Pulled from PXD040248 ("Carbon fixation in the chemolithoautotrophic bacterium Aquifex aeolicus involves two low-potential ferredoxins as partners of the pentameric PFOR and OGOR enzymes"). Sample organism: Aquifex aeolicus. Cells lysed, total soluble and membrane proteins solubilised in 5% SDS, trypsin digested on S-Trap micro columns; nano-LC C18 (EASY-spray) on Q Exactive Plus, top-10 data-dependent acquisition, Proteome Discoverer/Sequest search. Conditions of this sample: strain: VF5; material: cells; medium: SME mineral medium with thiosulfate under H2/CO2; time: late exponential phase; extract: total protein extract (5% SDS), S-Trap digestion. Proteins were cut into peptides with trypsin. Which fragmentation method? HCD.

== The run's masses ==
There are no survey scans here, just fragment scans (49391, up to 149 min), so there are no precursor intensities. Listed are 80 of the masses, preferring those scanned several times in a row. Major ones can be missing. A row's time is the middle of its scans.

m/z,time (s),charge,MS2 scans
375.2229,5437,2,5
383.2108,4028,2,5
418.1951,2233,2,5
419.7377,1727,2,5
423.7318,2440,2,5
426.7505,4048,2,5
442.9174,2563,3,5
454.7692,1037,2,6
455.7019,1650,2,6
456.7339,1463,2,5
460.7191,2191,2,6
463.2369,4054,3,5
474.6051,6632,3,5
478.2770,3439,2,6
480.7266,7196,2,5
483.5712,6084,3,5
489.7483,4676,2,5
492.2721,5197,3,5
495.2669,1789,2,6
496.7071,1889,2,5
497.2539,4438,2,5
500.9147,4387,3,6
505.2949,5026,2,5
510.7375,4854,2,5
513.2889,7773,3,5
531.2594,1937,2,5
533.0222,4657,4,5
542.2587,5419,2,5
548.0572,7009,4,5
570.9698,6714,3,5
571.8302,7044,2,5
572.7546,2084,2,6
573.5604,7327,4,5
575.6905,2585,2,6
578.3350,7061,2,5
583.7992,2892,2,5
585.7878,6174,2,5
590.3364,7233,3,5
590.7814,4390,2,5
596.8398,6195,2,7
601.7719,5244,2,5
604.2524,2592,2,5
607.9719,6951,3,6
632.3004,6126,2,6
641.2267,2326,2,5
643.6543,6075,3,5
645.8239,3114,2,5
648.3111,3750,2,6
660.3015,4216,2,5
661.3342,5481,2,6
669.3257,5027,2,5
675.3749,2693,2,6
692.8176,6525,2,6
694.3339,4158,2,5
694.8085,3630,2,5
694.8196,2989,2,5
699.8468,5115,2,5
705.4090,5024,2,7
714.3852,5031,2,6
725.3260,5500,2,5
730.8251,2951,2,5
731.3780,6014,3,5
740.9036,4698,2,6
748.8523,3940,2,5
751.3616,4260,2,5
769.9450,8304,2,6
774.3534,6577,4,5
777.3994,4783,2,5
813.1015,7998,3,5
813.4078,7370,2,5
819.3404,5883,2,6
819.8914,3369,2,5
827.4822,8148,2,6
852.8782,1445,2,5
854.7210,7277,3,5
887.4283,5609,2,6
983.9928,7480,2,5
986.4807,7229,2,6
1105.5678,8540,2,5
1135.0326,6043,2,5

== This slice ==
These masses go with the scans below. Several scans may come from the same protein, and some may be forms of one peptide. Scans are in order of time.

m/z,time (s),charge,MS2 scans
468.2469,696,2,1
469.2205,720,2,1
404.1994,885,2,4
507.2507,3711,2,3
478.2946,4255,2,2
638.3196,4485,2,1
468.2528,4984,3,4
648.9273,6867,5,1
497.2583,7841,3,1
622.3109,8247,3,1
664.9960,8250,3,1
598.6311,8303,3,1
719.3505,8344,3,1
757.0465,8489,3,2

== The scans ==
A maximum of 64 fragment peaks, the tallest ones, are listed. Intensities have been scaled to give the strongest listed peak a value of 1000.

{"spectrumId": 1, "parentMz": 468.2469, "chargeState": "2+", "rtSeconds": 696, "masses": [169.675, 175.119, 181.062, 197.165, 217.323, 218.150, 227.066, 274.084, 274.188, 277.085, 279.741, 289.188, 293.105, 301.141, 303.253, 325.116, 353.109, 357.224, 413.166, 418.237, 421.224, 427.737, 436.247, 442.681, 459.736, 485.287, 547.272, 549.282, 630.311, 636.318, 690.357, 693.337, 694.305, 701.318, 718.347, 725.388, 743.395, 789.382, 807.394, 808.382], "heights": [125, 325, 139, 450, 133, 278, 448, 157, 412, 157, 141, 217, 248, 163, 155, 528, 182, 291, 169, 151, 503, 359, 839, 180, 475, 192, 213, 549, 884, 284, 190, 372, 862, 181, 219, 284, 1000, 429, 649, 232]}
Rank 1: KIM(+15.99)EEAAK (0.99)
Assigned peaks: 218.150: y2, 289.188: y3, 436.247: prec-CH4SO^2, 459.736: prec-NH3^2, 547.272: y5, 630.311: y6-CH4SO, 694.305: y6, 701.318: b6-NH3, 718.347: b6, 725.388: b7-CH4SO, 743.395: y7-CH4SO, 789.382: b7, 807.394: y7

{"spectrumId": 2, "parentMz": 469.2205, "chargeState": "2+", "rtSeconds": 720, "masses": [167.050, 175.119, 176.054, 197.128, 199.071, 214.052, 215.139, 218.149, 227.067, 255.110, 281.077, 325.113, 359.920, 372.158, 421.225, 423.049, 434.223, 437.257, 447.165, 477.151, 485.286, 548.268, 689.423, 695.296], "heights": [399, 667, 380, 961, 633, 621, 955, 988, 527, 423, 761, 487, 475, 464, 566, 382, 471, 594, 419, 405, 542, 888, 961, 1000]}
Rank 1: EIM(+15.99)NTDAK (0.98)
Assigned peaks: 215.139: a2, 218.149: y2, 372.158: b3-H2O, 434.223: y4, 548.268: y5, 695.296: y6

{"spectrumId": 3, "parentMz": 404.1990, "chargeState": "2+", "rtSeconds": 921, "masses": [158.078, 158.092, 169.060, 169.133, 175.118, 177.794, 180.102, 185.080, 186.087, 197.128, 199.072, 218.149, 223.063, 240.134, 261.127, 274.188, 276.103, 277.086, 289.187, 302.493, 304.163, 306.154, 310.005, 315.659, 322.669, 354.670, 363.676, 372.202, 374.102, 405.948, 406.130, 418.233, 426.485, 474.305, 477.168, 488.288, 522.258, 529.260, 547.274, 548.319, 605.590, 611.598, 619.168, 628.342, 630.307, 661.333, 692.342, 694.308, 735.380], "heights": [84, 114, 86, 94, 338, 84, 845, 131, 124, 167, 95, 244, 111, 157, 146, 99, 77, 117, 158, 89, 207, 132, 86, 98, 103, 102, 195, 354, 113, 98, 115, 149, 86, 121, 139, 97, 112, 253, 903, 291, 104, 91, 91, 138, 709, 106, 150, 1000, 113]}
Against scan 1, the neutral mass is about 128.10 Da lighter. Recurring here: that scan's y2, y3, y5 and y6.
Rank 1: IM(+15.99)EEAAK (0.99)
Assigned peaks: 197.128: b2-CH4SO, 218.149: y2, 261.127: b2, 289.187: y3, 372.202: prec-CH4SO^2, 406.130: int(M(+15.99)EE), 418.233: y4, 477.168: int(M(+15.99)EEA), 529.260: y5-H2O, 547.274: y5, 630.307: y6-CH4SO, 694.308: y6

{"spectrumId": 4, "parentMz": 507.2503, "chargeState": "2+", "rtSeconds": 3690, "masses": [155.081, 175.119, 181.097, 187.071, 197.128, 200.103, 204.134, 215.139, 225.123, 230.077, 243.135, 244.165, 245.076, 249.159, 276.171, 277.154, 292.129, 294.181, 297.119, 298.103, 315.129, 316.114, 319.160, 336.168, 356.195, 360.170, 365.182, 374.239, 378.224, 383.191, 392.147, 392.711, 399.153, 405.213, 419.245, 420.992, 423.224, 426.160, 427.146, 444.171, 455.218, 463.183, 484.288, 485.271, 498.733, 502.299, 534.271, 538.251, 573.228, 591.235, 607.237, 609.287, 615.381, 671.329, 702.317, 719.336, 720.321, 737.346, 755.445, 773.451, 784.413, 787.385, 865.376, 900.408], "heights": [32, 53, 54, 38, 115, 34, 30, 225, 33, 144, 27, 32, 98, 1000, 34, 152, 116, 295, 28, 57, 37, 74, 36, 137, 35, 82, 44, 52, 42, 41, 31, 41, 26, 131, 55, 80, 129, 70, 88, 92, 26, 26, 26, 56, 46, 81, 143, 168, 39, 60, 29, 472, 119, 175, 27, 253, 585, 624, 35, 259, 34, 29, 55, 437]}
Rank 1: LYQADEFK (0.99)
Assigned peaks: 187.071: int(AD), 200.103: int(QA), 245.076: int(DE), 249.159: a2, 276.171: y2-H2O, 277.154: b2, 292.129: int(YQ), 294.181: y2, 298.103: int(ADE-H2O), 315.129: int(QAD), 316.114: int(ADE), 360.170: y6-H2O^2, 392.147: int(DEF), 405.213: b3, 423.224: y3, 444.171: int(QADE), 463.183: int(ADEF), 498.733: prec-NH3^2, 538.251: y4, 609.287: y5, 719.336: y6-H2O, 720.321: b6, 737.346: y6, 900.408: y7

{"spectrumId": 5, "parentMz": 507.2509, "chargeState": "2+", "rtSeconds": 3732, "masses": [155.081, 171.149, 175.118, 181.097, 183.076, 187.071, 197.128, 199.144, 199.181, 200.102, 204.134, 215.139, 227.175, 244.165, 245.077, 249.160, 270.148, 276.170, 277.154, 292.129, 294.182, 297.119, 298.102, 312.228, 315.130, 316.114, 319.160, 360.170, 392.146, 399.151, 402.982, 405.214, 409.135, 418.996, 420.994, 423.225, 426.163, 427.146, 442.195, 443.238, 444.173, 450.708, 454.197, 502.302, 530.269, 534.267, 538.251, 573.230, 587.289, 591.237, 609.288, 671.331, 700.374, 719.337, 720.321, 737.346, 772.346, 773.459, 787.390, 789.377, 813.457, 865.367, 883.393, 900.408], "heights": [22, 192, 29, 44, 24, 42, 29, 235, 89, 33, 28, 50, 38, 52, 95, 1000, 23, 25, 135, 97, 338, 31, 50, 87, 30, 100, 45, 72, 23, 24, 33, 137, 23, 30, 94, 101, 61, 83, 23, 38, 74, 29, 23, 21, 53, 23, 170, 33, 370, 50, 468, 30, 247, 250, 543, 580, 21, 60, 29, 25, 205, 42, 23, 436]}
Same precursor as scan 4. The peaks in common include that scan's b3, b6, y2, y3, y4, y5, y6 and y7.
Rank 1: LYQADEFK (0.99)
Assigned peaks: 187.071: int(AD), 200.102: int(QA), 245.077: int(DE), 249.160: a2, 276.170: y2-H2O, 277.154: b2, 292.129: int(YQ), 294.182: y2, 298.102: int(ADE-H2O), 315.130: int(QAD), 316.114: int(ADE), 360.170: y6-H2O^2, 392.146: int(DEF), 405.214: b3, 423.225: y3, 442.195: y7-NH3^2, 444.173: int(QADE), 450.708: y7^2, 538.251: y4, 609.288: y5, 719.337: y6-H2O, 720.321: b6, 737.346: y6, 900.408: y7

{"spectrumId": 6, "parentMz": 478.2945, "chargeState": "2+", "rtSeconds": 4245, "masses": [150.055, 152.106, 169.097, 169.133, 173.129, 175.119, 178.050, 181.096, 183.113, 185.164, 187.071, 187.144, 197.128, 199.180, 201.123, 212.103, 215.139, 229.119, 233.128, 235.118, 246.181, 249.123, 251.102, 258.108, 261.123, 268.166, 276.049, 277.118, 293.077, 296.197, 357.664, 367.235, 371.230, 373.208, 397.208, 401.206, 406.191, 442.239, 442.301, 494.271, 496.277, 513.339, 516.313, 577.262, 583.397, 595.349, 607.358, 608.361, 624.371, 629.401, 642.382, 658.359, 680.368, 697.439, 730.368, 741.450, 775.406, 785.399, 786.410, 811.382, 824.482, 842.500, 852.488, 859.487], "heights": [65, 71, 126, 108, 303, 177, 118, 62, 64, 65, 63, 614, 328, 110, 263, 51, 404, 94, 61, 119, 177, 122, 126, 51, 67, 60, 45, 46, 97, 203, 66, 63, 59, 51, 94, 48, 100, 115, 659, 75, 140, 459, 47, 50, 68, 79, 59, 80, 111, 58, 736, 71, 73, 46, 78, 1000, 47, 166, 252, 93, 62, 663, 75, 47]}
Rank 1: ITVEAPVVK (0.99)
Assigned peaks: 169.097: int(AP), 173.129: int(TV-CO), 183.113: int(TV-H2O), 187.144: a2, 197.128: b2-H2O, 201.123: int(TV), 215.139: b2, 229.119: int(VE), 246.181: y2, 268.166: int(APV), 296.197: b3-H2O, 367.235: int(APVV), 371.230: y7^2, 397.208: int(VEAP), 401.206: int(TVEA), 442.301: y4, 496.277: b5-H2O, 513.339: y5, 624.371: y6-H2O, 642.382: y6, 741.450: y7, 824.482: y8-H2O, 842.500: y8

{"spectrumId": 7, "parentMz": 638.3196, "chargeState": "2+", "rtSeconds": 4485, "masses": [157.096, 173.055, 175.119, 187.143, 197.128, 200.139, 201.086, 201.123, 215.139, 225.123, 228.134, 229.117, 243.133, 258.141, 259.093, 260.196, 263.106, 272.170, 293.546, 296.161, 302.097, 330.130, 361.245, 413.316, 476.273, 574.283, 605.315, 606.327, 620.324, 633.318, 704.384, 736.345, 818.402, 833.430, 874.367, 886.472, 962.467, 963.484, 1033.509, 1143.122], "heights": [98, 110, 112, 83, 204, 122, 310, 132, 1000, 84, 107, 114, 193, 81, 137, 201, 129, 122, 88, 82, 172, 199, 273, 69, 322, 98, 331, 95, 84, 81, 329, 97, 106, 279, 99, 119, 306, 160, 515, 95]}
Rank 1: ELAEEVEN(+0.98)TIK (0.99)
Assigned peaks: 201.086: int(AE), 201.123: int(EV-CO), 215.139: a2, 225.123: b2-H2O, 229.117: int(EV), 243.133: b2, 259.093: int(EE), 260.196: y2, 296.161: b3-H2O, 330.130: int(AEE), 361.245: y3, 476.273: y4, 605.315: y5, 704.384: y6, 833.430: y7, 962.467: y8, 1033.509: y9

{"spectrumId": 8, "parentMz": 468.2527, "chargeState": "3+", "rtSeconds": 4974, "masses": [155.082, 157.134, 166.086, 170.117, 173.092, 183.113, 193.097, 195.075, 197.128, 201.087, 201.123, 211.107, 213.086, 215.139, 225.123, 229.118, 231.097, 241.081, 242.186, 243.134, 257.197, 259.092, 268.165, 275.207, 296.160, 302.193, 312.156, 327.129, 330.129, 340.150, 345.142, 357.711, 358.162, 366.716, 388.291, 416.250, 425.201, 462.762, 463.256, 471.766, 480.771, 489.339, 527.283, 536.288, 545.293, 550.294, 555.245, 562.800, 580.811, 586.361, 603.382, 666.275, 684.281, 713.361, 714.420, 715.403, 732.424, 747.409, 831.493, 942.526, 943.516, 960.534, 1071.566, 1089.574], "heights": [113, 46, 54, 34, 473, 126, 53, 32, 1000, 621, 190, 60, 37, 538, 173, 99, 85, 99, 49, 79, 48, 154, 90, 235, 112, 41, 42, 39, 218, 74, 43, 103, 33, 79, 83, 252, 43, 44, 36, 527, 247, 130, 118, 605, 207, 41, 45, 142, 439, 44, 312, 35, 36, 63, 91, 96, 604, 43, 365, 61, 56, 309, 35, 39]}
Relative to scan 7, the neutral mass is about 127.11 Da heavier. The peaks in common include scan 7's b2. Shifted by that mass: that scan's y4 to 603.382 (y5 here), y5 to 732.424 (y6 here), y6 to 831.493 (y7 here), y7 to 960.534 (y8 here), y8 to 1089.574 (y9 here).
Rank 1: ELAEEVENTIKK (0.99)
Assigned peaks: 173.092: int(AE-CO), 201.087: int(AE), 201.123: int(EV-CO), 211.107: int(EV-H2O), 215.139: a2, 225.123: b2-H2O, 229.118: int(EV), 231.097: int(EE-CO), 241.081: int(EE-H2O), 242.186: int(IK), 243.134: b2, 257.197: y2-H2O, 259.092: int(EE), 275.207: y2, 296.160: b3-H2O, 302.193: y5^2, 327.129: int(ENT-H2O), 330.129: int(AEE), 340.150: int(EEV-H2O), 345.142: int(ENT), 357.711: y6-H2O^2, 358.162: int(EEV), 366.716: y6^2, 388.291: y3, 416.250: y7^2, 425.201: b4-H2O, 471.766: y8-H2O^2, 480.771: y8^2, 489.339: y4, 536.288: y9-H2O^2, 545.293: y9^2, 580.811: y10^2, 586.361: y5-NH3, 603.382: y5, 714.420: y6-H2O, 715.403: y6-NH3, 732.424: y6, 831.493: y7, 942.526: y8-H2O, 943.516: y8-NH3, 960.534: y8, 1071.566: y9-H2O, 1089.574: y9

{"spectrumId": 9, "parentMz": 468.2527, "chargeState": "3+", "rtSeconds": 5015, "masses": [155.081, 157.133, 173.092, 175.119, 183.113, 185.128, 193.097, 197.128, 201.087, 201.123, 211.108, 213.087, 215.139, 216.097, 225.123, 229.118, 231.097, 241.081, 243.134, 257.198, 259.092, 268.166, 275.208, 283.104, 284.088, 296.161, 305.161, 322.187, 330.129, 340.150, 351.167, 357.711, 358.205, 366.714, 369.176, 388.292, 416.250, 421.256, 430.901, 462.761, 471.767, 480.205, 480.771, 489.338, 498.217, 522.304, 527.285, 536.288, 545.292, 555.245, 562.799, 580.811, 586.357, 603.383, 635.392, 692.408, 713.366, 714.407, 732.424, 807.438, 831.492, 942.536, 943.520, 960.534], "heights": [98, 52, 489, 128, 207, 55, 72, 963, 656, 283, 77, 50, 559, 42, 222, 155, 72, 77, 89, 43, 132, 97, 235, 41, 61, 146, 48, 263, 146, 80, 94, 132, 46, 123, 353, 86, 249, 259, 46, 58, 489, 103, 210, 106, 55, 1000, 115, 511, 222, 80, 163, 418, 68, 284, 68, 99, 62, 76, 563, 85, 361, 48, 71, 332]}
The same precursor as scan 8. Recurring here: scan 8's y6, y6^2, y7, y7^2, y8, y8^2, y9^2 and y10^2.
Rank 1: ELAEEVENTIKK (0.99)
Assigned peaks: 157.133: int(LA-CO), 173.092: int(AE-CO), 185.128: int(LA), 201.087: int(AE), 201.123: int(EV-CO), 211.108: int(EV-H2O), 215.139: a2, 216.097: int(NT), 225.123: b2-H2O, 229.118: int(EV), 231.097: int(EE-CO), 241.081: int(EE-H2O), 243.134: b2, 257.198: y2-H2O, 259.092: int(EE), 275.208: y2, 296.161: b3-H2O, 330.129: int(AEE), 357.711: y6-H2O^2, 358.205: y6-NH3^2, 366.714: y6^2, 388.292: y3, 416.250: y7^2, 471.767: y8-H2O^2, 480.771: y8^2, 489.338: y4, 536.288: y9-H2O^2, 545.292: y9^2, 580.811: y10^2, 586.357: y5-NH3, 603.383: y5, 714.407: y6-H2O, 732.424: y6, 831.492: y7, 960.534: y8

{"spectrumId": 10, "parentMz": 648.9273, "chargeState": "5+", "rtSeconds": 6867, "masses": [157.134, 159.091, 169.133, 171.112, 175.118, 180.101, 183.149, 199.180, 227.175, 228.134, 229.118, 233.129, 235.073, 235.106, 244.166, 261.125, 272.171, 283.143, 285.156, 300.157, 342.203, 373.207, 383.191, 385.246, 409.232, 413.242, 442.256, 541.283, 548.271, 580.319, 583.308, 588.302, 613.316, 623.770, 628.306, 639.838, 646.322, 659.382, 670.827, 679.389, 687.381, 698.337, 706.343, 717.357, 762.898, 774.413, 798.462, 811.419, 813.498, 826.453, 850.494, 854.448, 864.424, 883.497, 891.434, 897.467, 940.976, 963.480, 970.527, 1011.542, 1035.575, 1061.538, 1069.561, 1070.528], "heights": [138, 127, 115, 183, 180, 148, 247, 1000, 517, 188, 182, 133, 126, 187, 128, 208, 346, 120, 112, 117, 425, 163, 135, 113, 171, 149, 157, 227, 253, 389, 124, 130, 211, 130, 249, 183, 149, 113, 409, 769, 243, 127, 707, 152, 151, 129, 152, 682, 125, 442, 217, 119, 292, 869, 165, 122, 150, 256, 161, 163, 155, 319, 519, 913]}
Rank 1: unknown

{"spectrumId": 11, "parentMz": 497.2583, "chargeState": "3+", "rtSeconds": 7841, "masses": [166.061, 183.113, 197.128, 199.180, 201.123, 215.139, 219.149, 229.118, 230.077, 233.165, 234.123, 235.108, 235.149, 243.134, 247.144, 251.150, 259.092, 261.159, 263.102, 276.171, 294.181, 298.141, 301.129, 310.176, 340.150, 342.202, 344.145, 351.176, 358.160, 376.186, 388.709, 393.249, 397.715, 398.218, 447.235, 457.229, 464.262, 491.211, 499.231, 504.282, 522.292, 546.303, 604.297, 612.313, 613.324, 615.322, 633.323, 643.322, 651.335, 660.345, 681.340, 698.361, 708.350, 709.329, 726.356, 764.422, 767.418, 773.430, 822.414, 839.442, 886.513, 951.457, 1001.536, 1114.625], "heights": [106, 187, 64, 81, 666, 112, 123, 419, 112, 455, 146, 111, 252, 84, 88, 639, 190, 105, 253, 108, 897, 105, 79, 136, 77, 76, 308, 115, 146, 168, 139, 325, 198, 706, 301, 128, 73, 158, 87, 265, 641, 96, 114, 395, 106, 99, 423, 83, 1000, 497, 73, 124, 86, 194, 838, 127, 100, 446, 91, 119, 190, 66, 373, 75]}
Rank 1: no reliable match
Part of the spectrum fits: IFDLDLINVHYK, charge 3, m/z 497.27; its peaks: 261.159: b2, 310.176: y2, 376.186: b3, 447.235: y3, 546.303: y4, 604.297: b5, 660.345: y5, 773.430: y6, 886.513: y7, 1001.536: y8, 1114.625: y9

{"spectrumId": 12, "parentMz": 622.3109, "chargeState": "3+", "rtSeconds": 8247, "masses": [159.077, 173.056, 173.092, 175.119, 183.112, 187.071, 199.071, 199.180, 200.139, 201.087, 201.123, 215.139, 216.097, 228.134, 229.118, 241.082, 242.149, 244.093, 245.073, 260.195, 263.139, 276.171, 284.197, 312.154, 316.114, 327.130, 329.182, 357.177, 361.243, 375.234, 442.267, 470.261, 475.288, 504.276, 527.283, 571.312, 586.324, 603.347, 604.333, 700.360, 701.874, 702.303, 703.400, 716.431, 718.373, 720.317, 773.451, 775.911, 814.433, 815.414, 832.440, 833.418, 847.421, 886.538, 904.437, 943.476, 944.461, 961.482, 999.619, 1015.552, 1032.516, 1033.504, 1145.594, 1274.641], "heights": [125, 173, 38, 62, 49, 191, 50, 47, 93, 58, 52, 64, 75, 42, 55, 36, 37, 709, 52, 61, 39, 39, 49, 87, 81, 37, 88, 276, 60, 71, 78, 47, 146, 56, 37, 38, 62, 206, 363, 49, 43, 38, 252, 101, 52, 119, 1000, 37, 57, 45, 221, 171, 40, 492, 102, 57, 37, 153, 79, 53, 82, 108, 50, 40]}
Rank 1: ADEFKELAEEVENTIK (0.99)
Assigned peaks: 159.077: a2, 187.071: b2, 260.195: y2, 316.114: b3, 329.182: int(NTI), 361.243: y3, 442.267: int(KELA), 475.288: y4, 586.324: y5-H2O, 604.333: y5, 701.874: y12^2, 702.303: b6-H2O, 703.400: y6, 720.317: b6, 814.433: y7-H2O, 815.414: y7-NH3, 832.440: y7, 833.418: b7, 904.437: b8, 943.476: y8-H2O, 944.461: y8-NH3, 961.482: y8, 1032.516: y9, 1145.594: y10, 1274.641: y11

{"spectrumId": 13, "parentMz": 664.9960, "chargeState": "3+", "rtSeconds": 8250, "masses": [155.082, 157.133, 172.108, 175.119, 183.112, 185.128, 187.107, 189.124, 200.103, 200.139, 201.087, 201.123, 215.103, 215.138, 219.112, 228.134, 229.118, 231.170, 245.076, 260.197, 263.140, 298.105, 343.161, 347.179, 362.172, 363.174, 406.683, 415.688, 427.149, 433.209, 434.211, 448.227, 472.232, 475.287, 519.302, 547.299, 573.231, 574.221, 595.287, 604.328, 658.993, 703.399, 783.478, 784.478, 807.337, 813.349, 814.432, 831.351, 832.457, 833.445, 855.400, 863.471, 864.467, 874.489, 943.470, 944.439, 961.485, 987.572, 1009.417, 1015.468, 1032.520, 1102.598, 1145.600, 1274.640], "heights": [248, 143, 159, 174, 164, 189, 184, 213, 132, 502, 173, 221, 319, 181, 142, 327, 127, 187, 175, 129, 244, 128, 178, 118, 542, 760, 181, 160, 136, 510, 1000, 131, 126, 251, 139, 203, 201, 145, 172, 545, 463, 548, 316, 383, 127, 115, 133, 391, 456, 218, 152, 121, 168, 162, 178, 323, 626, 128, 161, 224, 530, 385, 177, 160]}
Against scan 12, the neutral mass is about 128.06 Da heavier. Shared peaks include scan 12's y2, y4, y5, y6, y8, y10 and y11.
Rank 1: QADEFKELAEEVENTIK (0.99)
Assigned peaks: 172.108: a2, 200.103: b2, 260.197: y2, 298.105: b3-NH3, 343.161: int(VEN), 415.688: b7-H2O^2, 427.149: b4-NH3, 472.232: b8-H2O^2, 475.287: y4, 573.231: b5-H2O, 574.221: b5-NH3, 604.328: y5, 658.993: prec-H2O^3, 703.399: y6, 814.432: y7-H2O, 831.351: b7-NH3, 944.439: b8-NH3, 961.485: y8, 1015.468: b9-NH3, 1145.600: y10, 1274.640: y11

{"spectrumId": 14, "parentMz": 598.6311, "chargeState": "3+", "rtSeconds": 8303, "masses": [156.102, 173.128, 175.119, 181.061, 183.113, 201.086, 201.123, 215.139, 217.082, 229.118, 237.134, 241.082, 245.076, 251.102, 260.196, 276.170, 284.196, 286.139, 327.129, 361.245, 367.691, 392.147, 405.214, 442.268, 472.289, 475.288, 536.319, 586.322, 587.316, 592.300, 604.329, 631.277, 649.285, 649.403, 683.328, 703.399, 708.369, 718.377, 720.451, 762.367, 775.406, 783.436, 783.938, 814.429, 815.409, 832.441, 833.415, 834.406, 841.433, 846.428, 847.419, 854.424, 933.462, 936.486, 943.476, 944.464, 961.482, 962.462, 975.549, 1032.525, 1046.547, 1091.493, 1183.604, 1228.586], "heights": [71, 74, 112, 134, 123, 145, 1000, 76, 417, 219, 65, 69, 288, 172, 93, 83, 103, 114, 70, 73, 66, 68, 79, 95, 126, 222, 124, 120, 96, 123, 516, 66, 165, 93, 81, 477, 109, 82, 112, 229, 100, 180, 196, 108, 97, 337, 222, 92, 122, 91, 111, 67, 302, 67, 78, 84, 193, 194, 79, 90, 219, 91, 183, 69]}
Against scan 12, this peptide measures about 71.04 Da lighter. Recurring here: scan 12's y2, y3, y4, y5, y6, y7, y8 and y9. Shifted by that mass: that scan's b3 to 245.076 (b2 here), b6 to 649.285 (b5 here), b7 to 762.367 (b6 here), b8 to 833.415 (b7 here).
Rank 1: DEFKELAEEVENTIK (0.99)
Assigned peaks: 201.086: int(AE), 201.123: int(EV-CO), 215.139: int(TI), 217.082: a2, 229.118: int(EV), 245.076: b2, 260.196: y2, 276.170: int(FK), 361.245: y3, 392.147: b3, 405.214: int(EFK), 442.268: int(KELA), 475.288: y4, 586.322: y5-H2O, 604.329: y5, 631.277: b5-H2O, 649.285: b5, 703.399: y6, 762.367: b6, 775.406: y13^2, 814.429: y7-H2O, 815.409: b7-H2O, 832.441: y7, 833.415: b7, 943.476: y8-H2O, 944.464: y8-NH3, 961.482: y8, 962.462: b8, 1032.525: y9, 1091.493: b9

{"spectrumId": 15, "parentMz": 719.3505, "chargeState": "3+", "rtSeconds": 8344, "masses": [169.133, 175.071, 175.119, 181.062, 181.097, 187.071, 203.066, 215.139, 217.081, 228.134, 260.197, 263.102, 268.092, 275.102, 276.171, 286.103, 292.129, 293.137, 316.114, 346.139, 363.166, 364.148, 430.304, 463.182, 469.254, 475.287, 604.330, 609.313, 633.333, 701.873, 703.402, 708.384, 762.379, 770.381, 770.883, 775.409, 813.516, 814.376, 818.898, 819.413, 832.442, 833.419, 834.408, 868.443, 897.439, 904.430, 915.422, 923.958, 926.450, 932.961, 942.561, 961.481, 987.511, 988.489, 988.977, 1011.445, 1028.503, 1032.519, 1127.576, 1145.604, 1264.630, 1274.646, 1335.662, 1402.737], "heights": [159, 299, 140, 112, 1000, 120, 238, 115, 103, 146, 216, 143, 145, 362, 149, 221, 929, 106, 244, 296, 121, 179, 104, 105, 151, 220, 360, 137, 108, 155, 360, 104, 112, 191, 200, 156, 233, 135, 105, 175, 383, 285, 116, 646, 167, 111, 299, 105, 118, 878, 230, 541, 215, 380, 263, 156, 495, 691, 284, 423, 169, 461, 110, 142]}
Compared with scan 13, the neutral mass is about 163.06 Da heavier. Recurring here: scan 13's y2, y4, y5, y6, y8, y10 and y11. Shifted by that mass: scan 13's b2 to 363.166 (b3 here).
Rank 1: YQADEFKELAEEVENTIK (0.99)
Assigned peaks: 187.071: int(AD), 215.139: int(TI), 260.197: y2, 275.102: b2-NH3, 276.171: int(FK), 292.129: b2, 316.114: int(ADE), 346.139: b3-NH3, 363.166: b3, 463.182: int(ADEF), 475.287: y4, 604.330: y5, 701.873: y12^2, 703.402: y6, 775.409: y13^2, 832.442: y7, 897.439: y15^2, 923.958: y16-H2O^2, 932.961: y16^2, 961.481: y8, 1011.445: b8, 1032.519: y9, 1145.604: y10, 1274.646: y11, 1402.737: y12

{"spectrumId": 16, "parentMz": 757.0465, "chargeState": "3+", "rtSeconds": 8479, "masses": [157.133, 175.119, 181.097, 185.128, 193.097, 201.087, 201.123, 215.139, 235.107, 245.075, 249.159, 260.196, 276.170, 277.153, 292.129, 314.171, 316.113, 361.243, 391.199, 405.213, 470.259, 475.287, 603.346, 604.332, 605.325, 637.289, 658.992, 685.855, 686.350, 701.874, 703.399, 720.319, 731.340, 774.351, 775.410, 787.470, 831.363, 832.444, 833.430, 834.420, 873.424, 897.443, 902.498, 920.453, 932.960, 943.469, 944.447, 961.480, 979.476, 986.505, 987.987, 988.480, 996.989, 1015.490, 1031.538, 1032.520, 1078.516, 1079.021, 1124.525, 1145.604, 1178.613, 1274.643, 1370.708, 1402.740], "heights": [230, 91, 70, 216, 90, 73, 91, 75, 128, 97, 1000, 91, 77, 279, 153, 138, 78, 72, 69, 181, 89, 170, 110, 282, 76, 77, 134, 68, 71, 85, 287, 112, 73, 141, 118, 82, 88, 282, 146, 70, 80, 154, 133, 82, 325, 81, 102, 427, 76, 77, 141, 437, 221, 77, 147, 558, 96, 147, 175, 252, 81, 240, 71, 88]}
Compared with scan 15, the neutral mass is about 113.09 Da heavier. The peaks in common include that scan's y9, y10, y11, y12, y12^2, y13^2, y15^2 and y16^2. Shifted by that mass: that scan's b2 to 405.213 (b3 here), b8 to 1124.525 (b9 here).
Rank 1: LYQADEFKELAEEVENTIK (0.99)
Assigned peaks: 157.133: int(LA-CO), 185.128: int(LA), 201.087: int(AE), 215.139: int(TI), 245.075: int(DE), 249.159: a2, 260.196: y2, 276.170: int(FK), 277.153: b2, 292.129: int(YQ), 314.171: int(ELA), 316.113: int(ADE), 361.243: y3, 405.213: b3, 475.287: y4, 604.332: y5, 701.874: y12^2, 703.399: y6, 720.319: b6, 775.410: y13^2, 832.444: y7, 897.443: y15^2, 932.960: y16^2, 943.469: y8-H2O, 944.447: y8-NH3, 961.480: y8, 987.987: y17-H2O^2, 988.480: y17-NH3^2, 996.989: y17^2, 1015.490: y9-NH3, 1032.520: y9, 1078.516: y18^2, 1079.021: y18^2 M+1, 1124.525: b9, 1145.604: y10, 1274.643: y11, 1402.740: y12

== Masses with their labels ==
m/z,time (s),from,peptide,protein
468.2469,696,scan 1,KIM(+15.99)EEAAK,DUF302 domain-containing protein (O66857)
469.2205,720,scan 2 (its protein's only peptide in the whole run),EIM(+15.99)NTDAK,glgB (rests on one peptide)
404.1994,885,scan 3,IM(+15.99)EEAAK,DUF302 domain-containing protein (O66857)
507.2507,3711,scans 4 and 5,LYQADEFK,DUF302 domain-containing protein (O66857)
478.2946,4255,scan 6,ITVEAPVVK,Copper chaperone PCu(A)C (O67294)
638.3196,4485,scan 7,ELAEEVEN(+0.98)TIK,DUF302 domain-containing protein (O66857)
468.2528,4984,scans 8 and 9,ELAEEVENTIKK,DUF302 domain-containing protein (O66857)
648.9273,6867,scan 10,not assigned,-
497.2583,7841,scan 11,not assigned,-
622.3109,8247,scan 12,ADEFKELAEEVENTIK,DUF302 domain-containing protein (O66857)
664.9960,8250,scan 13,QADEFKELAEEVENTIK,DUF302 domain-containing protein (O66857)
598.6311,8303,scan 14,DEFKELAEEVENTIK,DUF302 domain-containing protein (O66857)
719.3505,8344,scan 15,YQADEFKELAEEVENTIK,DUF302 domain-containing protein (O66857)
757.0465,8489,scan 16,LYQADEFKELAEEVENTIK,DUF302 domain-containing protein (O66857)

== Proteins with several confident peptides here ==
- Scans 1, 3, 4, 5, 7, 8, 9, 12, 13, 14, 15 and 16: 10 peptides of DUF302 domain-containing protein (aq_598, O66857). These scans cover residues 104-130 of its 130 residues.